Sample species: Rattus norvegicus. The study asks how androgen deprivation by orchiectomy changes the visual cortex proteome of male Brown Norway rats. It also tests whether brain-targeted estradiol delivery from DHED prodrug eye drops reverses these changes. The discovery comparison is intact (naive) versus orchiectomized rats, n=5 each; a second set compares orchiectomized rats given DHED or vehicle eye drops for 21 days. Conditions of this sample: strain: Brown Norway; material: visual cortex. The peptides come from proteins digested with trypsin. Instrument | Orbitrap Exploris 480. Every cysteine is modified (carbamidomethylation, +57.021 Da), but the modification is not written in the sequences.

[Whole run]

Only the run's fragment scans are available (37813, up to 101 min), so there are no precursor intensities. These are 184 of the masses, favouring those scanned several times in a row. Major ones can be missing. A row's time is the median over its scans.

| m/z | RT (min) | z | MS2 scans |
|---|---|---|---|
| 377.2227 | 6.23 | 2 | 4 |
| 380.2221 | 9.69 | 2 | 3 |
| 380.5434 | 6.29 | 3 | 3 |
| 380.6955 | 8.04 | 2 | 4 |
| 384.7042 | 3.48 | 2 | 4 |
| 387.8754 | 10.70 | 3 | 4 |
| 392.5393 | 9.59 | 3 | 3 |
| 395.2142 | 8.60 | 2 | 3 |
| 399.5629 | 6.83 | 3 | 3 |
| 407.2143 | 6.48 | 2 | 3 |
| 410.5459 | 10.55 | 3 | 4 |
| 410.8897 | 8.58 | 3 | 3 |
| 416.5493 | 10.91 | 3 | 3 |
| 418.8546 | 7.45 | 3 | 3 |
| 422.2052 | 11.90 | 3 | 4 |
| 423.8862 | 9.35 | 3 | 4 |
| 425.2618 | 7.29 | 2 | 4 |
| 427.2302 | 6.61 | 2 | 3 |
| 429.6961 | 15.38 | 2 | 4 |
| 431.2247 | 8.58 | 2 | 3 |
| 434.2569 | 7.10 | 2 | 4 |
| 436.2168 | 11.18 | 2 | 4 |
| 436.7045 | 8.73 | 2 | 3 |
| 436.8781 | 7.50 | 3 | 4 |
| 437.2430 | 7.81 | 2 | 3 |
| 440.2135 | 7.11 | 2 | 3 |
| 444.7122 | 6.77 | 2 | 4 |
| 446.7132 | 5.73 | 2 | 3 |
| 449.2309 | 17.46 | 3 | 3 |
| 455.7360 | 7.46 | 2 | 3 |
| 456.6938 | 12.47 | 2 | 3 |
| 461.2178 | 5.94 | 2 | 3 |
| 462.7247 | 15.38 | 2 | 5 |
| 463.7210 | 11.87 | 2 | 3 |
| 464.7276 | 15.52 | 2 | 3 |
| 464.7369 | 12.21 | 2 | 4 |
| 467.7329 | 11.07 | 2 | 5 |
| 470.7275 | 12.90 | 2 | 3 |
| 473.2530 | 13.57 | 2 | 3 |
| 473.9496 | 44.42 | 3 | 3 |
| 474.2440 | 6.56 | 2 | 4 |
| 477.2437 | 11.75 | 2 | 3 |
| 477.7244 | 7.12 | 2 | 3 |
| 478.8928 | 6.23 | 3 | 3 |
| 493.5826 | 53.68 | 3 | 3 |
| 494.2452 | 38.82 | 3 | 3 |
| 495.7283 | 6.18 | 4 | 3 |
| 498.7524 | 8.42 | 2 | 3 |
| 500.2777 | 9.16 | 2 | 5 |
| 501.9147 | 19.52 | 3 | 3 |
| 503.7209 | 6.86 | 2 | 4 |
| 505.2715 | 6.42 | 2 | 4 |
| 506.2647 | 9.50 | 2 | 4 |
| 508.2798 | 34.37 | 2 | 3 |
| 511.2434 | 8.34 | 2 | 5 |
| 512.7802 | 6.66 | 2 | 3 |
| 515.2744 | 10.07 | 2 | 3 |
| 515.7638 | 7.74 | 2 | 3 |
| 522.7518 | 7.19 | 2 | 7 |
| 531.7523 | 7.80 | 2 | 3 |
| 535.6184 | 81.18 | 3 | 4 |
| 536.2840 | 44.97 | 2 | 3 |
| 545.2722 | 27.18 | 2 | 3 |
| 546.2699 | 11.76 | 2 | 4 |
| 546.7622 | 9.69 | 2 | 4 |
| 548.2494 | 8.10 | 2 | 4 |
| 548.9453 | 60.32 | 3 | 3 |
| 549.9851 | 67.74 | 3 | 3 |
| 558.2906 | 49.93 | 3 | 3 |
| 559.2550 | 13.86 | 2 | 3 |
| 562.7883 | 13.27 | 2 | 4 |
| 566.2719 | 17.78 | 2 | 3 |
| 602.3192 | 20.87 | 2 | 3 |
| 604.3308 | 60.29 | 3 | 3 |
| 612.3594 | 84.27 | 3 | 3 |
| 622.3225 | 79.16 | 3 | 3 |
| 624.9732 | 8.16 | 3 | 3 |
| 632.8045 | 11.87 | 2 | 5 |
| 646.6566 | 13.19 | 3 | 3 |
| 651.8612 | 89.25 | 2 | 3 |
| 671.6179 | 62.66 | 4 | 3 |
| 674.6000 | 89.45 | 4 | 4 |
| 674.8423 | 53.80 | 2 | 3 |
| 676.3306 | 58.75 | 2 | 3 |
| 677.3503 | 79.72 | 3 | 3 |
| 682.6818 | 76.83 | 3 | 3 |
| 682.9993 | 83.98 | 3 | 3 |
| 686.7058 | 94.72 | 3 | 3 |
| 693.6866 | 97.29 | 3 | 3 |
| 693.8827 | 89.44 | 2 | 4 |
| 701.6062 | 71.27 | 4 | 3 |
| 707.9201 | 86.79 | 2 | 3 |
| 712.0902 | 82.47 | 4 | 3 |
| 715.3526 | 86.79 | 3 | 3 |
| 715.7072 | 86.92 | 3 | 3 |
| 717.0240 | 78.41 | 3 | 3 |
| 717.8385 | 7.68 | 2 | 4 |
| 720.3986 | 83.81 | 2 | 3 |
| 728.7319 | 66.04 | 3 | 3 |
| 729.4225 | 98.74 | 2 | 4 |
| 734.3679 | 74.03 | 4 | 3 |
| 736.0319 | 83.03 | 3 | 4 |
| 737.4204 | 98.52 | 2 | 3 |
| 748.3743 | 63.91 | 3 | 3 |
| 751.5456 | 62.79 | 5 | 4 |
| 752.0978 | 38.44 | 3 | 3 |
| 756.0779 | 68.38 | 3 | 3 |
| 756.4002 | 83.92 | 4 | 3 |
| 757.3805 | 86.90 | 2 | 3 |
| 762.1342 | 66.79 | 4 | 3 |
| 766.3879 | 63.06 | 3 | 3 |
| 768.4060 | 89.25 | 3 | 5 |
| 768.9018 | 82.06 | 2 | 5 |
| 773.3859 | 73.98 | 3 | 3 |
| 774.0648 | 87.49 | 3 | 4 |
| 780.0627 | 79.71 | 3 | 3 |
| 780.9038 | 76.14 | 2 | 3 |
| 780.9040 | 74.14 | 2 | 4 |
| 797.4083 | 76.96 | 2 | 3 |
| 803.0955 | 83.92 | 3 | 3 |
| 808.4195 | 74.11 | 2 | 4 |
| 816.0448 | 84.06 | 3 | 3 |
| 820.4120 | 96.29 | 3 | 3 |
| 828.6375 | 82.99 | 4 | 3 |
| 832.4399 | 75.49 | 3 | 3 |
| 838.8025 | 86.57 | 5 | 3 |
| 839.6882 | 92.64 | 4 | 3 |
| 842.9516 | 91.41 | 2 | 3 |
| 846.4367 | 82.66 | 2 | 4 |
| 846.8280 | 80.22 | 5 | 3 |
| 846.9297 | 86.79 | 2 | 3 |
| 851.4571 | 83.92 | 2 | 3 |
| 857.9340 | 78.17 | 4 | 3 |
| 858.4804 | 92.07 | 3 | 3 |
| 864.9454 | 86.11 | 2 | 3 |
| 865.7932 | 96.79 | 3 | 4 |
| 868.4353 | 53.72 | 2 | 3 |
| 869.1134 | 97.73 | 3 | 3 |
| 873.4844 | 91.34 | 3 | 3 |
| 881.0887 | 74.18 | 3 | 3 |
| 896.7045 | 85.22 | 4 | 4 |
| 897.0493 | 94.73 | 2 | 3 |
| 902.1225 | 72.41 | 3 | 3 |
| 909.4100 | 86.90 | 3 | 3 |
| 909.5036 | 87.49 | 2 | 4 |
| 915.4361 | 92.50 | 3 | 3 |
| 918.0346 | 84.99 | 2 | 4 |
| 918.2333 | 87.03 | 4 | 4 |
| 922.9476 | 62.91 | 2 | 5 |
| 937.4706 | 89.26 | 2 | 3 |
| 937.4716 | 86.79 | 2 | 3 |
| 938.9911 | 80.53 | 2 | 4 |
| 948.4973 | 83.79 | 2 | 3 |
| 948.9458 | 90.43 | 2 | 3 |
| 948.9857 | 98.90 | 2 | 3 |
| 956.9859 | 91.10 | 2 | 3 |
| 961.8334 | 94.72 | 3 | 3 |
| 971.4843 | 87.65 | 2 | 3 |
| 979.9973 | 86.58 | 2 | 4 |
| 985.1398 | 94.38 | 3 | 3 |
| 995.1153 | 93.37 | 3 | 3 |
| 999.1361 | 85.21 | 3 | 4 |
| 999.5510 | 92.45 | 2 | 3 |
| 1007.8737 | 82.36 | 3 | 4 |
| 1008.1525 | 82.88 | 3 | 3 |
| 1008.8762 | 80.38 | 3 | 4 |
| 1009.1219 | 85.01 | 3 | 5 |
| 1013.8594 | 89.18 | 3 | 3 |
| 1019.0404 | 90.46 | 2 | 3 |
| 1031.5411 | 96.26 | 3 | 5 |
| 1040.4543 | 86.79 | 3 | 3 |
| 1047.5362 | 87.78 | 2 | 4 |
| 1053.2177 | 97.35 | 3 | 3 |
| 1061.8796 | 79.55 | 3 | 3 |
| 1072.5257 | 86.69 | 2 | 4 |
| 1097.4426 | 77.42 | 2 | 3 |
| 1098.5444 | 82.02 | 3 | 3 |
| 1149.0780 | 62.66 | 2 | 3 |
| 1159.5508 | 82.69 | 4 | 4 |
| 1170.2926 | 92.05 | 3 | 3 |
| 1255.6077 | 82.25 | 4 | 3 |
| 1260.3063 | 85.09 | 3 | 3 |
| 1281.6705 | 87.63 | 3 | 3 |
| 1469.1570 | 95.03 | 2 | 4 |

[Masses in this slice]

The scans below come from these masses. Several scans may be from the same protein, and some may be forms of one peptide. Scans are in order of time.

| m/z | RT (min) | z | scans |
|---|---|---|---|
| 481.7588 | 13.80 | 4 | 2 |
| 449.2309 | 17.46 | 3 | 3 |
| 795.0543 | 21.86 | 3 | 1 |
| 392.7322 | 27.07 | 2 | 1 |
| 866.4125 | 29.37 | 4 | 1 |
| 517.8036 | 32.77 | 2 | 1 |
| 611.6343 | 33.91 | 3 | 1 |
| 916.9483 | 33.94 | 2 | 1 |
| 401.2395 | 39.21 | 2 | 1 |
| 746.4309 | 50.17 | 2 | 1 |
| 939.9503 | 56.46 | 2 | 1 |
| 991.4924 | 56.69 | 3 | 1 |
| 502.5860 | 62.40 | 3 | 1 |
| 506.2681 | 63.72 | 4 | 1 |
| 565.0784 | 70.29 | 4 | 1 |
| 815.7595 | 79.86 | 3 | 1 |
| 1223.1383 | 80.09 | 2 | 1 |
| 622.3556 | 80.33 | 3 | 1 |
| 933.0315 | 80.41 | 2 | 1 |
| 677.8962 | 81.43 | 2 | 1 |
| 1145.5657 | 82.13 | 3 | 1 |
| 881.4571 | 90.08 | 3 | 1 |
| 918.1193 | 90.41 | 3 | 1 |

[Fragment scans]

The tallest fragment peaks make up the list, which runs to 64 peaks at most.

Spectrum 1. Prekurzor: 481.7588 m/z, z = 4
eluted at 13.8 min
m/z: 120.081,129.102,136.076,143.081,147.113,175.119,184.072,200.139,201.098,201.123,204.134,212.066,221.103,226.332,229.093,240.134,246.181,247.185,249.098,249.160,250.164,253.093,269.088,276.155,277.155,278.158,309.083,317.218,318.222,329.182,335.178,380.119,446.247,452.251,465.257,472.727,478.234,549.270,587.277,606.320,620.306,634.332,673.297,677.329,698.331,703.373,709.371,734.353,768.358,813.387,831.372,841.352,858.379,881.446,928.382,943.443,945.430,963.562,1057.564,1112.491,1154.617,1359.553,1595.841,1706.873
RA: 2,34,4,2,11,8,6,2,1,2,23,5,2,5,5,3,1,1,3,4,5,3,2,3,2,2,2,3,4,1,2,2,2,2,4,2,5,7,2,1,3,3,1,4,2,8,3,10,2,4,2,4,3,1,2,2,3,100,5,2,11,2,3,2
Likeliest peptide: AKEPSEKPPEKPSKSER - probable, 90%
Matched peaks: y1+ at 175.12 | b2+ at 200.14 | b3+ at 329.18 | y5+ at 606.32 | y6+ at 703.37 | y9+ at 1057.56 | y10+ at 1154.62 | y14+ at 1595.84 | y15-H2O+ at 1706.87

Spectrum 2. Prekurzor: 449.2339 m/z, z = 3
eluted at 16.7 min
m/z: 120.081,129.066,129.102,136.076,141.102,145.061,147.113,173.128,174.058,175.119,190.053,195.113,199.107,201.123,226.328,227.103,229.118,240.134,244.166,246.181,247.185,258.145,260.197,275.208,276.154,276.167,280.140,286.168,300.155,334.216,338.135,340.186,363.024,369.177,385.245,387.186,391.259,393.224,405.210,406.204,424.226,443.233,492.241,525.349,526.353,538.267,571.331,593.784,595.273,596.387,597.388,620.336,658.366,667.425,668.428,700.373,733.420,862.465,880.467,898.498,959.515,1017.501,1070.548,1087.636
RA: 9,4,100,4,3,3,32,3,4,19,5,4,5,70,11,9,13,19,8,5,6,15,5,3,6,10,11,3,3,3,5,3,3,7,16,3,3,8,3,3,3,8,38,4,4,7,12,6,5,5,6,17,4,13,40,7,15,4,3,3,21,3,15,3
Likeliest peptide: EKEPELKSETR - probable, 90%
Matched peaks: y1+ at 175.12 | b2-H2O+ at 240.13 | b2+ at 258.15 | y2+ at 276.17 | PEL internal at 340.19 | b3-H2O+ at 369.18 | b3+ at 387.19 | y3+ at 405.21 | prec-H2O+++ at 443.23 | y4+ at 492.24 | b5-H2O+ at 595.27 | y5+ at 620.34 | y6+ at 733.42 | y7+ at 862.47 | y8+ at 959.52
Likely also present: DIAAHIKK, 2+, precursor 448.27. Ions: y1+ at 147.11 | b2+ at 229.12 | y2+ at 275.21 | b3+ at 300.16 | y4+ at 525.35 | y5+ at 596.39 | y6+ at 667.43

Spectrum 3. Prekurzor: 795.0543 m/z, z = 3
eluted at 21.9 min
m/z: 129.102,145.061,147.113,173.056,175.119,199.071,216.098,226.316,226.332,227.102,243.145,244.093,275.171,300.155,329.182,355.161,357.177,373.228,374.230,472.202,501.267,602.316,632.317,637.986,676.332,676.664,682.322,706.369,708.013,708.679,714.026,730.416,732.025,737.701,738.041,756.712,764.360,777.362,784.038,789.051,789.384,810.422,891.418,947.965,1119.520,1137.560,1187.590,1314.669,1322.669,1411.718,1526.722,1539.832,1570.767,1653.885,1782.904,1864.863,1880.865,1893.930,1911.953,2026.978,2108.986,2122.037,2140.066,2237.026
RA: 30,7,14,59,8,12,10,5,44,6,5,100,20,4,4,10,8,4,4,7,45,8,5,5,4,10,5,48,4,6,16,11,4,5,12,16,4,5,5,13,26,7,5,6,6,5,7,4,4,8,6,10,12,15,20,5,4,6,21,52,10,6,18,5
Likeliest peptide: DGALDEENKPGRQQDKTPEQK - confident, 99%
Matched peaks: y1-H2O+ at 129.10 | a2+ at 145.06 | y1+ at 147.11 | b2+ at 173.06 | a3+ at 216.10 | PE internal at 227.10 | NK internal at 243.15 | b3+ at 244.09 | y2+ at 275.17 | ALD internal at 300.16 | a4+ at 329.18 | PEQ internal at 355.16 | b4+ at 357.18 | b5+ at 472.20 | y4+ at 501.27 | y5+ at 602.32 | PGRQQD internal at 682.32 | y12++ at 706.37 | y18+++ at 714.03 | y6+ at 730.42 | y19+++ at 737.70 | y19+++ isotope at 738.04 | y20+++ at 756.71 | prec-H2O+++ at 789.05 | prec-NH3+++ at 789.38 | b16++ at 891.42 | y16-NH3++ at 947.97 | y11+ at 1314.67 | y12+ at 1411.72 | y13+ at 1539.83 | y15+ at 1782.90 | b17-H2O+ at 1864.86 | y16-H2O+ at 1893.93 | y16+ at 1911.95 | y17+ at 2026.98 | b19+ at 2108.99 | y18-H2O+ at 2122.04 | y18+ at 2140.07 | b20+ at 2237.03

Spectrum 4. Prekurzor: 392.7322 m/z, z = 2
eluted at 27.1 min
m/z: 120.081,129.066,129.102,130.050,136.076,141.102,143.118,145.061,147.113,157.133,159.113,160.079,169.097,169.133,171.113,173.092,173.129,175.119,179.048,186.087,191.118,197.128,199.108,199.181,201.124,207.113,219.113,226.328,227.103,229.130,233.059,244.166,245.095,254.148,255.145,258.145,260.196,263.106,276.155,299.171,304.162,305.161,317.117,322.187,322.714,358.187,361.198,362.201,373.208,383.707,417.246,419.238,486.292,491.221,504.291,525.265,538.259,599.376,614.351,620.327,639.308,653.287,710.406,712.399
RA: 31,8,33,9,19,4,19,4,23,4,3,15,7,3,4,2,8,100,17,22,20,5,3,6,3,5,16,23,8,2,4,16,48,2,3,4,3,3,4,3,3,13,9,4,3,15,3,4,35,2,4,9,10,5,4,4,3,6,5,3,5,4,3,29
Likeliest peptide: GQILPEK - confident, 98%
Matched peaks: y1-H2O+ at 129.10 | y1+ at 147.11 | b2+ at 186.09 | y2-H2O+ at 258.15 | y2+ at 276.16 | b3+ at 299.17 | y3+ at 373.21 | y4+ at 486.29 | y5+ at 599.38 | y6-NH3+ at 710.41

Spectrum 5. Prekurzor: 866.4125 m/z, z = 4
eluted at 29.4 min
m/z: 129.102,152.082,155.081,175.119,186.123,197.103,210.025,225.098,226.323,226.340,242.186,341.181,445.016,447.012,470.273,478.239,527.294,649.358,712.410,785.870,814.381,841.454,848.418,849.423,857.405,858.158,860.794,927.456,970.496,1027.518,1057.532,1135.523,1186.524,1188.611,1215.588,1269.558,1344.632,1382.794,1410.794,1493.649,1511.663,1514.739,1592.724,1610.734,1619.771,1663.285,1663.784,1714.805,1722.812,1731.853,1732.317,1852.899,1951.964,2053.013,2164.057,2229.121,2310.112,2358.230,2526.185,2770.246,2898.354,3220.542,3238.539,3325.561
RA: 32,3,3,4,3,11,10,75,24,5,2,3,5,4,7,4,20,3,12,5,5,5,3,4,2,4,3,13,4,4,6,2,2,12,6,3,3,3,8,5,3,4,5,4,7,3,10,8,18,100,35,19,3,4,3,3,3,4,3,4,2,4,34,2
Likeliest peptide: HSPGVSKEDSEEQTVKPGPEEGTSEEGKGPPTR - confident, 98%
Matched peaks: PG internal at 155.08 | y1+ at 175.12 | GK internal at 186.12 | a2+ at 197.10 | b2+ at 225.10 | SPGV internal at 341.18 | y4+ at 470.27 | b5+ at 478.24 | y5+ at 527.29 | y7+ at 712.41 | y15++ at 785.87 | y16++ at 814.38 | y8+ at 841.45 | y9+ at 970.50 | y10+ at 1057.53 | y12+ at 1215.59 | y13+ at 1344.63 | b14-H2O+ at 1493.65 | b14+ at 1511.66 | b15-H2O+ at 1592.72 | b15+ at 1610.73 | y31++ at 1619.77 | y32++ at 1663.29 | y32++ isotope at 1663.78 | y18+ at 1852.90 | y19+ at 1951.96 | y20+ at 2053.01 | y21-NH3+ at 2164.06 | y22+ at 2310.11 | y24+ at 2526.19 | y26+ at 2770.25 | y27+ at 2898.35 | y31-H2O+ at 3220.54 | y31+ at 3238.54 | y32+ at 3325.56

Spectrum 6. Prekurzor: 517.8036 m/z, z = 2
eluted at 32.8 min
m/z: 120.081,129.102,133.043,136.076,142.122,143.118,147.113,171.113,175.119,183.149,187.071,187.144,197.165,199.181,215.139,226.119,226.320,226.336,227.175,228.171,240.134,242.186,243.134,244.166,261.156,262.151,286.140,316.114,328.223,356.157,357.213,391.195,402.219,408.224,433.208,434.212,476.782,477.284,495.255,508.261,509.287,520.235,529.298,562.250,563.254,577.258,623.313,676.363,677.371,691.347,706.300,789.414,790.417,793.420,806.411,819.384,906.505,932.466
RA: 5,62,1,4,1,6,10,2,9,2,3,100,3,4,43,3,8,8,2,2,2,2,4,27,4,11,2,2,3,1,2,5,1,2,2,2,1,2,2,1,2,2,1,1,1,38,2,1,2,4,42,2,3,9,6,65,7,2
Likeliest peptide: KLGIQSFNK - probable, 90%
Matched peaks: imm. F at 120.08 | y1-H2O+ at 129.10 | y1+ at 147.11 | b2+ at 242.19 | y2+ at 261.16 | y3-NH3+ at 391.20 | y3+ at 408.22 | y4+ at 495.26 | prec-NH3++ at 509.29 | y5+ at 623.31 | y7+ at 793.42 | y8+ at 906.51
Likely also present: TLLEGEESR, 2+, precursor 517.26. Ions: y1+ at 175.12 | b2+ at 215.14 | y2+ at 262.15 | b3+ at 328.22 | y4+ at 520.24 | y5+ at 577.26 | y6+ at 706.30 | y7+ at 819.38 | y8+ at 932.47

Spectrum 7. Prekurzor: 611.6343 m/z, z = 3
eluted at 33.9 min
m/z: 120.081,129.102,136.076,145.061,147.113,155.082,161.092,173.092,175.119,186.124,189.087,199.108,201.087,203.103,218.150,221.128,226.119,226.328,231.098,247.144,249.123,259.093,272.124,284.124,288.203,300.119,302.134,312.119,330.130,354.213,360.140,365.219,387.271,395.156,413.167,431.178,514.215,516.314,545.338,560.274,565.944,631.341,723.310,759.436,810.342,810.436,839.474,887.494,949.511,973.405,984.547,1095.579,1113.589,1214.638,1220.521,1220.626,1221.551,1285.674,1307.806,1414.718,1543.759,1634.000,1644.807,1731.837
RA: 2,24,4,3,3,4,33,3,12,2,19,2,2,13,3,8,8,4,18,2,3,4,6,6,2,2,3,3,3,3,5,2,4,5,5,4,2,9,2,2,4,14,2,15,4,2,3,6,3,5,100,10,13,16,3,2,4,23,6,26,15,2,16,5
Likeliest peptide: TSTEEATEPQKDEVLR - confident, 99%
Matched peaks: AT-H2O internal at 155.08 | a2+ at 161.09 | AT internal at 173.09 | y1+ at 175.12 | b2+ at 189.09 | EA internal at 201.09 | TE-CO internal at 203.10 | PQ internal at 226.12 | TE internal at 231.10 | EE internal at 259.09 | b3-H2O+ at 272.12 | EAT-H2O internal at 284.12 | y2+ at 288.20 | EAT internal at 302.13 | EEA-H2O internal at 312.12 | EEA internal at 330.13 | PQK internal at 354.21 | TEE internal at 360.14 | y3+ at 387.27 | TEEA internal at 431.18 | y4+ at 516.31 | y5+ at 631.34 | y6+ at 759.44 | y7+ at 887.49 | y8+ at 984.55 | y9-H2O+ at 1095.58 | y9+ at 1113.59 | y10+ at 1214.64 | y11+ at 1285.67 | y12+ at 1414.72 | y13+ at 1543.76 | y14+ at 1644.81 | y15+ at 1731.84

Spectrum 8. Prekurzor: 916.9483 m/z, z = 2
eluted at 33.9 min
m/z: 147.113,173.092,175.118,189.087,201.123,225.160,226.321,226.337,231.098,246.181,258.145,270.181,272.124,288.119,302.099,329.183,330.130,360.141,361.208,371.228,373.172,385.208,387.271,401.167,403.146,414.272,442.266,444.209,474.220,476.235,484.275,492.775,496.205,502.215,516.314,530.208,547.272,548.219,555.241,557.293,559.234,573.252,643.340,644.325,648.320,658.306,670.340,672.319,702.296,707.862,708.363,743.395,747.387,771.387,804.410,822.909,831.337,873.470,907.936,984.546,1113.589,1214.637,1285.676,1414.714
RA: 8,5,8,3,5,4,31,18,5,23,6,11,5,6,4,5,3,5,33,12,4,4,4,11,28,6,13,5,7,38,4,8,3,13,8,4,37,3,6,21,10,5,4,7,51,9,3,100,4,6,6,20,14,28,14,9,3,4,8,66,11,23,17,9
The same neutral mass as scan 7, in a different charge state and at about the same time. The peaks in common include scan 7's y1+, y3+, y4+, y8+, y9+, y10+, y11+ and y12+.
Likeliest peptide: TSTEEATEPQKDEVLR - confident, 99%
Matched peaks: y1+ at 175.12 | b2+ at 189.09 | b3-H2O+ at 272.12 | EEA internal at 330.13 | TEE internal at 360.14 | KDE internal at 373.17 | y3+ at 387.27 | b4-H2O+ at 401.17 | y8++ at 492.78 | y4+ at 516.31 | b5-H2O+ at 530.21 | b5+ at 548.22 | y9++ at 557.29 | y11++ at 643.34 | b7-H2O+ at 702.30 | y12++ at 707.86 | y12++ isotope at 708.36 | y14++ at 822.91 | b8-H2O+ at 831.34 | prec-H2O++ at 907.94 | y8+ at 984.55 | y9+ at 1113.59 | y10+ at 1214.64 | y11+ at 1285.68 | y12+ at 1414.71

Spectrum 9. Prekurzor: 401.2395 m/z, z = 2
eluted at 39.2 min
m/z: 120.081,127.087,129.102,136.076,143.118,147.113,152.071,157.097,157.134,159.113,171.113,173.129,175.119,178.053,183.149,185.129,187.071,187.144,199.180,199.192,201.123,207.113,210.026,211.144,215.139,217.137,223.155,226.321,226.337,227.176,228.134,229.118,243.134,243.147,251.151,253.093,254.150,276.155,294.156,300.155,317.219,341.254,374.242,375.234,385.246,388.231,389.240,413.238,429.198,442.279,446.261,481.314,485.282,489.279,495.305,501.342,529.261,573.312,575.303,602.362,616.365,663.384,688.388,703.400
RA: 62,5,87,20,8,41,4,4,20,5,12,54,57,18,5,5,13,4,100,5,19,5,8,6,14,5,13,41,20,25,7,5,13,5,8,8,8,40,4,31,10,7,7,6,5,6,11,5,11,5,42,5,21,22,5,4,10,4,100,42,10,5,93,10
Likeliest peptide: ILEGLEK - confident, 98%
Matched peaks: y1-H2O+ at 129.10 | y1+ at 147.11 | a2+ at 199.18 | b2+ at 227.18 | y2+ at 276.16 | LEG internal at 300.16 | a4+ at 385.25 | y3+ at 389.24 | b4+ at 413.24 | EGLE internal at 429.20 | y4+ at 446.26 | y5+ at 575.30 | y6+ at 688.39

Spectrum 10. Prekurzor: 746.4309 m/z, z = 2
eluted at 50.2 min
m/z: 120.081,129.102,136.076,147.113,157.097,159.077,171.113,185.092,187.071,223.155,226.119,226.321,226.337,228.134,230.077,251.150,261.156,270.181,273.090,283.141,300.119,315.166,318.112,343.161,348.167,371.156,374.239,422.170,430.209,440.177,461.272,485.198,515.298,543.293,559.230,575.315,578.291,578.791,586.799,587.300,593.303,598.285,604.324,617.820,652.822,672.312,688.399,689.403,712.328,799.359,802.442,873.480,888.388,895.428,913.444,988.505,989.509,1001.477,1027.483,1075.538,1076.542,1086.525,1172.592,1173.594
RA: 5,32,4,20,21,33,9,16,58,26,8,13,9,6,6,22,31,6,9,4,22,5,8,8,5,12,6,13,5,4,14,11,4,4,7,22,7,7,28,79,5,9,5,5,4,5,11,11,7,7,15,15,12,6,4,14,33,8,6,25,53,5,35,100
Likeliest peptide: VAVVEQDLIIHQK - probable, 90%
Matched peaks: y1-H2O+ at 129.10 | y1+ at 147.11 | b2+ at 171.11 | b3+ at 270.18
Likely also present: DAMPSDANLNSINK, 2+, precursor 745.35. Ions: b2+ at 187.07 | y2+ at 261.16 | b3+ at 318.11 | y3+ at 374.24 | y4+ at 461.27 | y5+ at 575.32 | y6+ at 688.40 | y7+ at 802.44 | y8+ at 873.48 | y9+ at 988.51 | y10+ at 1075.54 | y11+ at 1172.59

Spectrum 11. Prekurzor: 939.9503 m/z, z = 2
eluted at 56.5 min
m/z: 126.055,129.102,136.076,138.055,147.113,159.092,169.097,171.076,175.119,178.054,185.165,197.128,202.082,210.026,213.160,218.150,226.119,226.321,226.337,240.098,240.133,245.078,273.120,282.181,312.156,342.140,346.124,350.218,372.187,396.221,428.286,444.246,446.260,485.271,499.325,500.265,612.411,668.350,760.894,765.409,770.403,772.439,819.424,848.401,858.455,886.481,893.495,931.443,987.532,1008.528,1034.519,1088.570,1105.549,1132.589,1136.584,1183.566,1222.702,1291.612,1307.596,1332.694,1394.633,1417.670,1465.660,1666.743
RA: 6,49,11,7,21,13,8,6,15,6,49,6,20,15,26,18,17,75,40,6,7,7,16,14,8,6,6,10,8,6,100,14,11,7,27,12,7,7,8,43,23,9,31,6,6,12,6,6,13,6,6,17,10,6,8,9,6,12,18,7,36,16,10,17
Likeliest peptide: no peptide assigned

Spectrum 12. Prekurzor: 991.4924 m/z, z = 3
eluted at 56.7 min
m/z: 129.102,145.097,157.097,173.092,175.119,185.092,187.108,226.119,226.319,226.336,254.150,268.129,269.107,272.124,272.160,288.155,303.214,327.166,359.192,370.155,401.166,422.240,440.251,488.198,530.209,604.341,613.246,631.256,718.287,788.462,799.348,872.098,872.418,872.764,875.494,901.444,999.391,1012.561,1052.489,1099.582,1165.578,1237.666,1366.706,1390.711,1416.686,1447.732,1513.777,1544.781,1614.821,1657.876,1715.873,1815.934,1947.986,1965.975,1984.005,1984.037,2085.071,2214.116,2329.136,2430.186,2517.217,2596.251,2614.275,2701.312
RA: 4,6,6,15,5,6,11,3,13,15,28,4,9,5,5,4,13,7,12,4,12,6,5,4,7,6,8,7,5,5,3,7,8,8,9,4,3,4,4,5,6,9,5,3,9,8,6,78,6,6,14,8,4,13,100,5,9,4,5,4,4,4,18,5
Likeliest peptide: ATVSPSTDETPAGTLPGGSFSHSALSVDRK - confident, 99%
Matched peaks: y1-H2O+ at 129.10 | a2+ at 145.10 | SP-CO internal at 157.10 | b2+ at 173.09 | SP internal at 185.09 | VS internal at 187.11 | PAG internal at 226.12 | b3-H2O+ at 254.15 | SPS internal at 272.12 | b3+ at 272.16 | TVS internal at 288.16 | y2+ at 303.21 | TPAG internal at 327.17 | b4+ at 359.19 | PSTD internal at 401.17 | PAGTL internal at 440.25 | PSTDE internal at 530.21 | y5+ at 604.34 | PSTDET internal at 631.26 | y7+ at 788.46 | y8+ at 875.49 | y9+ at 1012.56 | y10+ at 1099.58 | y13+ at 1390.71 | y14+ at 1447.73 | y15+ at 1544.78 | y16+ at 1657.88 | y18+ at 1815.93 | y20+ at 1984.04 | y21+ at 2085.07 | y22+ at 2214.12 | y23+ at 2329.14 | y24+ at 2430.19 | y25+ at 2517.22 | y26-H2O+ at 2596.25 | y26+ at 2614.28 | y27+ at 2701.31
Likely also present: MHTTFEHDIQALGTQVR, 2+, precursor 992.49. Ions: y1+ at 175.12 | b2+ at 269.11 | b3+ at 370.16 | y11+ at 1237.67 | y12+ at 1366.71 | y13+ at 1513.78 | y14+ at 1614.82 | y15+ at 1715.87

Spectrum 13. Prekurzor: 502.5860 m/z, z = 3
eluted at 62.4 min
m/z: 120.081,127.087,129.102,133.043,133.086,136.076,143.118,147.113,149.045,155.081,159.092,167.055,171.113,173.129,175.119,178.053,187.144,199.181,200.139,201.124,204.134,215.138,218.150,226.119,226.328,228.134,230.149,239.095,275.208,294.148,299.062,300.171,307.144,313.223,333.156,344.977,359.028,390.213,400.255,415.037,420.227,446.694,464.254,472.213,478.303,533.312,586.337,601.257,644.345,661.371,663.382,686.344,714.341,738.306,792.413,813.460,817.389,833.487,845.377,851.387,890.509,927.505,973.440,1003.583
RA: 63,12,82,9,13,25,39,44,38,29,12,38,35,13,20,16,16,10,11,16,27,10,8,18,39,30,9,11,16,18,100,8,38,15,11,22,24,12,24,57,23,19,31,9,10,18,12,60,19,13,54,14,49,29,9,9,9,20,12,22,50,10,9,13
Likeliest peptide: ERGEELMQILCK - confident, 99%
Matched peaks: y1-H2O+ at 129.10 | imm. C(cam) at 133.04 | y1+ at 147.11 | y2+ at 307.14 | y3+ at 420.23 | b4+ at 472.21 | y4+ at 533.31 | b5+ at 601.26 | y5-NH3+ at 644.35 | y5+ at 661.37 | a6+ at 686.34 | b6+ at 714.34 | y6+ at 792.41 | a7+ at 817.39 | b7+ at 845.38 | b8+ at 973.44
Likely also present: KGWLTINNIGIM[Oxidation]K, 3+, precursor 501.95. Ions: y2+ at 294.15 | y4+ at 464.25 | b5+ at 586.34 | b7+ at 813.46 | b8+ at 927.51

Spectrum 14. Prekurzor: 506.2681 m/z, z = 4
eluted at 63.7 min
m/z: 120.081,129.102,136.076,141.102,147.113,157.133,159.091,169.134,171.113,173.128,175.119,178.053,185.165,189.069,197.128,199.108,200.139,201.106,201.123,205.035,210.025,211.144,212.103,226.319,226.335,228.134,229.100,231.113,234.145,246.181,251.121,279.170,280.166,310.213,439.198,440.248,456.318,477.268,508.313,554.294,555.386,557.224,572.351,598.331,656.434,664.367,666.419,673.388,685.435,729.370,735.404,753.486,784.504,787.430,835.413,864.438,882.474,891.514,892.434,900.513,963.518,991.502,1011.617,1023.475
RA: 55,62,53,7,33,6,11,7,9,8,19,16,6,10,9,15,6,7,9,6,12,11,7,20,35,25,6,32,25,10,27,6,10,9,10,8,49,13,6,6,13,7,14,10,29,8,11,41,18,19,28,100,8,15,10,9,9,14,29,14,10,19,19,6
Likeliest peptide: MGVGRLDMYVLNPVKDSK - confident, 98%
Matched peaks: y1-H2O+ at 129.10 | imm. Y at 136.08 | y1+ at 147.11 | b2+ at 189.07 | y2+ at 234.15 | PVKD internal at 440.25 | y4+ at 477.27 | y6+ at 673.39 | b7+ at 729.37 | y7+ at 787.43 | y8+ at 900.51 | b9+ at 1023.48

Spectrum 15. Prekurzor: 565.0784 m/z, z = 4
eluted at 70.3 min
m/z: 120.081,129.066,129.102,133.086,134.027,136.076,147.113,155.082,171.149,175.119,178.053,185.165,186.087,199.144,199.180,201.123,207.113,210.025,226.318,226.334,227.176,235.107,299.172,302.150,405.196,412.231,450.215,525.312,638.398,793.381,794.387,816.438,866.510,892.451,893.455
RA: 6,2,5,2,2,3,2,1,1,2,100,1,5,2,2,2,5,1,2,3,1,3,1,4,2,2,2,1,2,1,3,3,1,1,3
Relative to scan 4, this peptide measures about 1472.83 Da heavier. Recurring here: that scan's b2+, b3+ and y1+.
Likeliest peptide: GQILPEKVAVVEQDLIIHQK - probable, 90%
Matched peaks: y1-H2O+ at 129.10 | y1+ at 147.11 | b2+ at 186.09 | b3+ at 299.17 | y3+ at 412.23 | y4+ at 525.31 | y5+ at 638.40 | y7+ at 866.51

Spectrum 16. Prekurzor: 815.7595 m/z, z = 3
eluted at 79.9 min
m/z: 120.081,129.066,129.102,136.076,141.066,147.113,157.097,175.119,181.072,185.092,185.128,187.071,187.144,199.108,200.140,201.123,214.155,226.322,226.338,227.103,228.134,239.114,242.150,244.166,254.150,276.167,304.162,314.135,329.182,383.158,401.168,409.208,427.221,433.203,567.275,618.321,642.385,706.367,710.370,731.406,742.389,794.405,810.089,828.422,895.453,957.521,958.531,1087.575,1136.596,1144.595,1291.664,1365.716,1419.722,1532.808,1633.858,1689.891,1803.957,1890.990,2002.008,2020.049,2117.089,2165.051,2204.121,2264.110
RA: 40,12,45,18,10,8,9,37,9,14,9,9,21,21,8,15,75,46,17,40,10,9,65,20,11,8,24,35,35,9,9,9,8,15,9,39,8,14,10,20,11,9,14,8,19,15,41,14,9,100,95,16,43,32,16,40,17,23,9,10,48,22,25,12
Likeliest peptide: QLSPESLGTLQFGELNLGKEER - confident, 99%
Matched peaks: imm. F at 120.08 | SP-CO internal at 157.10 | y1+ at 175.12 | SP internal at 185.09 | GE internal at 187.07 | PE-CO internal at 199.11 | LN-CO internal at 200.14 | LS internal at 201.12 | a2+ at 214.16 | PE internal at 227.10 | LN internal at 228.13 | b2+ at 242.15 | y2+ at 304.16 | SPE internal at 314.14 | b3+ at 329.18 | SPES internal at 401.17 | b4-NH3+ at 409.21 | LSPE internal at 427.22 | y3+ at 433.20 | y5+ at 618.32 | y19+++ at 706.37 | y12++ at 710.37 | y6+ at 731.41 | b8-H2O+ at 794.41 | prec-NH3+++ at 810.09 | y7-NH3+ at 828.42 | b9-H2O+ at 895.45 | y8+ at 958.53 | y9+ at 1087.58 | b11-H2O+ at 1136.60 | y10+ at 1144.60 | y11+ at 1291.66 | y12+ at 1419.72 | y13+ at 1532.81 | y14+ at 1633.86 | y16+ at 1803.96 | y17+ at 1890.99 | y18-H2O+ at 2002.01 | y18+ at 2020.05 | y19+ at 2117.09 | y20+ at 2204.12

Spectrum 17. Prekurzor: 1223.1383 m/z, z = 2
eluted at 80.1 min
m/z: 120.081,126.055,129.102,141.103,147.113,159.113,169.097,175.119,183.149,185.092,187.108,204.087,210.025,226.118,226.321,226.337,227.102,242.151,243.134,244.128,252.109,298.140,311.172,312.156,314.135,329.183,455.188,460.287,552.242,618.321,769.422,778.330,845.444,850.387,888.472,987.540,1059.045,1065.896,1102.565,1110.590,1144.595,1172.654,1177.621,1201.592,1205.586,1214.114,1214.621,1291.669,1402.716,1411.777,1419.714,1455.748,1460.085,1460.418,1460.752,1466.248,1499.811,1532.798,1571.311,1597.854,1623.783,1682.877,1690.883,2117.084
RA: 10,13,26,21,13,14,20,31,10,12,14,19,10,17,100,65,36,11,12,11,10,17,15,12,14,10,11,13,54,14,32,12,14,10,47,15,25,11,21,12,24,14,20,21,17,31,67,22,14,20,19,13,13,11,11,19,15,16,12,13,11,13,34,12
The same neutral mass as scan 16, at another charge and at about the same time. The peaks in common include scan 16's b3+, y1+, y5+, y10+, y11+, y12+, y13+ and y19+.
Likeliest peptide: QLSPESLGTLQFGELNLGKEER - probable, 90%
Matched peaks: imm. F at 120.08 | y1+ at 175.12 | b2+ at 242.15 | b3-H2O+ at 311.17 | b3-NH3+ at 312.16 | SPE internal at 314.14 | b3+ at 329.18 | y5+ at 618.32 | y7+ at 845.44 | y19++ at 1059.05 | y20++ at 1102.57 | y10+ at 1144.60 | prec-H2O++ at 1214.11 | prec-NH3++ at 1214.62 | y11+ at 1291.67 | y12-NH3+ at 1402.72 | y12+ at 1419.71 | y13+ at 1532.80 | y15+ at 1690.88 | y19+ at 2117.08

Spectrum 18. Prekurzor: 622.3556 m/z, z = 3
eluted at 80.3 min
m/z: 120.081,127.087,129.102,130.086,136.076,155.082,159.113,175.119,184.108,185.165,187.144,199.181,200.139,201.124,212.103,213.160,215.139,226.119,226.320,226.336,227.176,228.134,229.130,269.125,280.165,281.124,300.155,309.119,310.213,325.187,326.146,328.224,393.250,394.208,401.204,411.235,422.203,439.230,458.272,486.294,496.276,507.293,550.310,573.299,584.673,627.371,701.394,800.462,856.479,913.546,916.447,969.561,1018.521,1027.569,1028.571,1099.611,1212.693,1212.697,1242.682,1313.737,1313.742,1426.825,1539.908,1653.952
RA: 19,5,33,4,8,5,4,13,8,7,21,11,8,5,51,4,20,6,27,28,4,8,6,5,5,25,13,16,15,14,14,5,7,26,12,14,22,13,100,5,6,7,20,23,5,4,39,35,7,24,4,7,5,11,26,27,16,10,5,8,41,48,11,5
Likeliest peptide: GGPNIITLADIVKDPVSR - confident, 99%
Matched peaks: GP-CO internal at 127.09 | GP internal at 155.08 | y1+ at 175.12 | a3+ at 184.11 | IV-CO internal at 185.17 | IT-CO internal at 187.14 | II-CO internal at 199.18 | NI-CO internal at 200.14 | b3+ at 212.10 | IV internal at 213.16 | IT internal at 215.14 | II internal at 227.18 | NI internal at 228.13 | GPN internal at 269.13 | LAD internal at 300.16 | b4-NH3+ at 309.12 | IIT-H2O internal at 310.21 | PNI internal at 325.19 | b4+ at 326.15 | IIT internal at 328.22 | TLAD internal at 401.20 | a5+ at 411.24 | b5-NH3+ at 422.20 | b5+ at 439.23 | y4+ at 458.27 | y10++ at 550.31 | y5+ at 573.30 | y6+ at 701.39 | y7+ at 800.46 | y8+ at 913.55 | y9+ at 1028.57 | y10+ at 1099.61 | y11+ at 1212.69 | y12+ at 1313.74 | y13+ at 1426.83 | y14+ at 1539.91 | y15+ at 1653.95

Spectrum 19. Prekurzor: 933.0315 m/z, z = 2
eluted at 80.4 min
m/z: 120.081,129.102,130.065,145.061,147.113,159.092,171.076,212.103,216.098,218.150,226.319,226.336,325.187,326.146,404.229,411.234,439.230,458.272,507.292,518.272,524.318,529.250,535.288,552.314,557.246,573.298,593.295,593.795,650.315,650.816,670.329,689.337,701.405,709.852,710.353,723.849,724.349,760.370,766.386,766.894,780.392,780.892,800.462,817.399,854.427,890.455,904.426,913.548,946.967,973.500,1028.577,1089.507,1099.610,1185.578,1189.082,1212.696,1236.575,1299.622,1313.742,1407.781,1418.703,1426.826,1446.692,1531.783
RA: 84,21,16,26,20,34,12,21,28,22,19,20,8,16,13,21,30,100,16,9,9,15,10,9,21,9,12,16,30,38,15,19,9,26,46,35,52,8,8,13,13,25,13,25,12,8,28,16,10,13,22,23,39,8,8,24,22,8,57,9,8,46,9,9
Same neutral mass as scan 18, in a different charge state and at about the same time. Shared peaks include scan 18's y5+, y7+, y8+, y9+, y10+, y11+, y12+ and y13+.
Likeliest peptide: GGPNIITLADIVKDPVSR - confident, 99%
Matched peaks: b3+ at 212.10 | PNI internal at 325.19 | b4+ at 326.15 | a5+ at 411.23 | b5+ at 439.23 | y4+ at 458.27 | a6+ at 524.32 | b6-NH3+ at 535.29 | b6+ at 552.31 | y5+ at 573.30 | y7+ at 800.46 | y8+ at 913.55 | y9+ at 1028.58 | y10+ at 1099.61 | y11+ at 1212.70 | y12+ at 1313.74 | b14+ at 1407.78 | y13+ at 1426.83
Likely also present: SGAFGHLFRPDNFIFGQSGAGNNWAK, 3+, precursor 932.45. Ions: b2+ at 145.06 | y1+ at 147.11 | b3+ at 216.10 | y2+ at 218.15 | y3+ at 404.23 | y4+ at 518.27 | b6+ at 557.25 | b7+ at 670.33 | y6+ at 689.34 | y7+ at 760.37 | b8+ at 817.40 | y9+ at 904.43 | b9+ at 973.50 | y11+ at 1089.51 | b11+ at 1185.58 | y12+ at 1236.58 | b12+ at 1299.62 | b13+ at 1446.69

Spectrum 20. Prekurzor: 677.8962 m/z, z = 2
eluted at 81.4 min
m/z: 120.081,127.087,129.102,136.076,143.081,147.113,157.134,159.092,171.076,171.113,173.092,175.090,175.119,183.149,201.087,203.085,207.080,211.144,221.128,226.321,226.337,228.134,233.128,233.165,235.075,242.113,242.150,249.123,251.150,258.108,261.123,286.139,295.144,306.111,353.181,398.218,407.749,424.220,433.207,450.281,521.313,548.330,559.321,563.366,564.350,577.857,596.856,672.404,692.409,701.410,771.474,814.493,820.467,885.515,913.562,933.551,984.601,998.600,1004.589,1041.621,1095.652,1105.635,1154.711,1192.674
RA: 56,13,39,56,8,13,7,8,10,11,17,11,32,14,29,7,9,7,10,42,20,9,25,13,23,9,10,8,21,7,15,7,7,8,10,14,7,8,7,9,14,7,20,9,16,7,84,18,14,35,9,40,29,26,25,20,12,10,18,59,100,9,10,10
Likeliest peptide: EAIGAVIHYLLR - confident, 99%
Matched peaks: imm. Y at 136.08 | a2+ at 173.09 | y1+ at 175.12 | b2+ at 201.09 | GAV internal at 228.13 | AIG internal at 242.15 | b4-H2O+ at 353.18 | y6++ at 407.75 | b5-H2O+ at 424.22 | y9++ at 521.31 | y4+ at 564.35 | y10++ at 577.86 | y5+ at 701.41 | y6+ at 814.49 | y7+ at 913.56 | y8+ at 984.60 | y9+ at 1041.62 | y10+ at 1154.71

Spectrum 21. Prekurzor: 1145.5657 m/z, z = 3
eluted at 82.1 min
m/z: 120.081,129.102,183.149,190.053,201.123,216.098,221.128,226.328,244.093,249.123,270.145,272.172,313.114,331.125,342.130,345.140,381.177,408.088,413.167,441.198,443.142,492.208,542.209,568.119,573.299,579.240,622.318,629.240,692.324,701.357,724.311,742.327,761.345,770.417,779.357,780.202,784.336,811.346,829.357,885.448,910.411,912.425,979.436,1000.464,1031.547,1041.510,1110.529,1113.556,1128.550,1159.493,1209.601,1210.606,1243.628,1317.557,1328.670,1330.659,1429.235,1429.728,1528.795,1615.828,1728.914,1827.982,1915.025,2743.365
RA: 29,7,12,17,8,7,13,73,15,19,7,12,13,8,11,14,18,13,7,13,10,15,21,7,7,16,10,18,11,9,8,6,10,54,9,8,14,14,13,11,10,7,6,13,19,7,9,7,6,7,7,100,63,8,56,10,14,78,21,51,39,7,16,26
Likeliest peptide: FTDQSLSPEDAESLSVLSVVSPDTTKQEATPR - confident, 99%
Matched peaks: imm. F at 120.08 | SL internal at 201.12 | QS internal at 216.10 | a2+ at 221.13 | DQ internal at 244.09 | b2+ at 249.12 | ATP internal at 270.15 | y2+ at 272.17 | DQS-H2O internal at 313.11 | DQS internal at 331.13 | PED internal at 342.13 | TDQ internal at 345.14 | PEDA internal at 413.17 | b4+ at 492.21 | PEDAE internal at 542.21 | y5+ at 573.30 | b5+ at 579.24 | y11++ at 622.32 | PEDAES internal at 629.24 | b6+ at 692.32 | y6+ at 701.36 | b7-H2O+ at 761.35 | b7+ at 779.36 | y9+ at 1031.55 | y11+ at 1243.63 | y25++ at 1328.67 | y12+ at 1330.66 | y13+ at 1429.73 | y14+ at 1528.80 | y15+ at 1615.83 | y16+ at 1728.91 | y17+ at 1827.98 | y18+ at 1915.03 | y26+ at 2743.37

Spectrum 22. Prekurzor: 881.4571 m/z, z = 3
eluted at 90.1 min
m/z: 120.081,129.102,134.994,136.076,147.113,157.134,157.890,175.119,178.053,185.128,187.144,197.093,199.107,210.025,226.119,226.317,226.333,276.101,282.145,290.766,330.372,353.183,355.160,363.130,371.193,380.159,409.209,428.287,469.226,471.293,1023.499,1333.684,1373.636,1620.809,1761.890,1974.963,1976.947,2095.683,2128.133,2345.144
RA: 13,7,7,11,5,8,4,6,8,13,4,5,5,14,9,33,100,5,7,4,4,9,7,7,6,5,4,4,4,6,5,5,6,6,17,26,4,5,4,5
Likeliest peptide: ALIPTTAPQEPETYEDIIRDIEK - probable, 90%
Matched peaks: y1-H2O+ at 129.10 | imm. Y at 136.08 | y1+ at 147.11 | a2+ at 157.13 | b2+ at 185.13 | y17++ at 1023.50 | y13+ at 1620.81 | y16+ at 1974.96 | y20+ at 2345.14

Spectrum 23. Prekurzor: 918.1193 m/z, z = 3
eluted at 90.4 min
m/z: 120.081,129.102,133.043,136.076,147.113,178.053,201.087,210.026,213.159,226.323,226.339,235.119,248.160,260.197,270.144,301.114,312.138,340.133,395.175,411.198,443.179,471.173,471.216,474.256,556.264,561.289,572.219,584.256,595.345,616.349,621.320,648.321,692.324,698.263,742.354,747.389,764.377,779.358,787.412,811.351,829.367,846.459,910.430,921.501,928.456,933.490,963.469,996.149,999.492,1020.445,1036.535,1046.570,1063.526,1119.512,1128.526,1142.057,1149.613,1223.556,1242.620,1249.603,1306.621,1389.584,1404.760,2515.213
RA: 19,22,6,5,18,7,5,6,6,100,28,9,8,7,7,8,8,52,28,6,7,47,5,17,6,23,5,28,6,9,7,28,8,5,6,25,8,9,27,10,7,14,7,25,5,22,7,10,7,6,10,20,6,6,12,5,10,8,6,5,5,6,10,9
Compared with scan 21, this peptide measures about 682.34 Da lighter. Shared peaks include scan 21's b6+ and b7+. Moved by the same mass: that scan's y11+ to 561.29 (y5+ here), y12+ to 648.32 (y6+ here), y13+ to 747.39 (y7+ here), y14+ to 846.46 (y8+ here), y15+ to 933.49 (y9+ here).
Likeliest peptide: FTDQSLSPEDAESLSVLSVVSPDTTK - probable, 90%
Matched peaks: imm. F at 120.08 | y1-H2O+ at 129.10 | y1+ at 147.11 | y2+ at 248.16 | y5+ at 561.29 | y6+ at 648.32 | b6+ at 692.32 | y7+ at 747.39 | b7+ at 779.36 | y8+ at 846.46 | y9+ at 933.49 | y10+ at 1046.57 | b13-H2O+ at 1389.58
Likely also present: AYHEQLSVAEITNACFEPANQMVK, 3+, precursor 917.44. Ions: b6+ at 742.35 | y7+ at 787.41 | b8+ at 928.46 | b9+ at 999.49 | y9+ at 1063.53 | b10+ at 1128.53 | y10+ at 1223.56

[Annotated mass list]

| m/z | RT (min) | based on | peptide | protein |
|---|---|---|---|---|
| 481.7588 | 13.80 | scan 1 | AKEPSEKPPEKPSKSER | Map1a |
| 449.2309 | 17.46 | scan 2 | EKEPELKSETR | Map1a |
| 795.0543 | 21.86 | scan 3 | DGALDEENKPGRQQDKTPEQK | Map1a |
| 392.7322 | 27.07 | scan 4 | GQILPEK | Map1a |
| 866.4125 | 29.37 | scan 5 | HSPGVSKEDSEEQTVKPGPEEGTSEEGKGPPTR | Map1a |
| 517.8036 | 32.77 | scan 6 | KLGIQSFNK | Cd34 |
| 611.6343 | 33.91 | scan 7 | TSTEEATEPQKDEVLR | Map1a |
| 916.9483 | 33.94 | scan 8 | TSTEEATEPQKDEVLR | Map1a |
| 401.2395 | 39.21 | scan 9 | ILEGLEK | Map1a (or a close relative) |
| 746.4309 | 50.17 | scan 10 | VAVVEQDLIIHQK | Map1a |
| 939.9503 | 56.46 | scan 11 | no label | - |
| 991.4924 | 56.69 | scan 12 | ATVSPSTDETPAGTLPGGSFSHSALSVDRK | Map1a |
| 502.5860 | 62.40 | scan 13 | ERGEELMQILCK | Cd34 |
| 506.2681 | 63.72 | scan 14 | MGVGRLDMYVLNPVKDSK | Map1a |
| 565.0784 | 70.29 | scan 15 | GQILPEKVAVVEQDLIIHQK | Map1a |
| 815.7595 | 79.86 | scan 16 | QLSPESLGTLQFGELNLGKEER | Map1a |
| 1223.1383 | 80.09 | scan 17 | QLSPESLGTLQFGELNLGKEER | Map1a |
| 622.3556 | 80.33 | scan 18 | GGPNIITLADIVKDPVSR | Csnk2a1 |
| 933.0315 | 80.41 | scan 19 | GGPNIITLADIVKDPVSR | Csnk2a1 |
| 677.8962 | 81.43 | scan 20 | EAIGAVIHYLLR | Ncdn |
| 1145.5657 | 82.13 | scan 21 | FTDQSLSPEDAESLSVLSVVSPDTTKQEATPR | Map1a |
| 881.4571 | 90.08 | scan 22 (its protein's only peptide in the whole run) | ALIPTTAPQEPETYEDIIRDIEK | Ddc (rests on one peptide) |
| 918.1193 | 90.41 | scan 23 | FTDQSLSPEDAESLSVLSVVSPDTTK | Map1a |

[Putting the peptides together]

- Scans 1, 2, 3, 4, 5, 7, 8, 9, 10, 12, 14, 15, 16, 17, 21 and 23: 14 peptides of Microtubule-associated protein 1A (Map1a, P34926). These scans cover residues 193-210, 276-282, 363-379, 1028-1060, 1112-1159, 1204-1225, 1249-1278, 1325-1335 and 1339-1379 of its 2774 residues. 1 of the peptides could also come from a close relative.
- Scans 6 and 13: 2 peptides of CD34 antigen (Predicted) (Cd34, A0A0G2K983). These scans cover residues 206-217 and 270-278 of its 386 residues.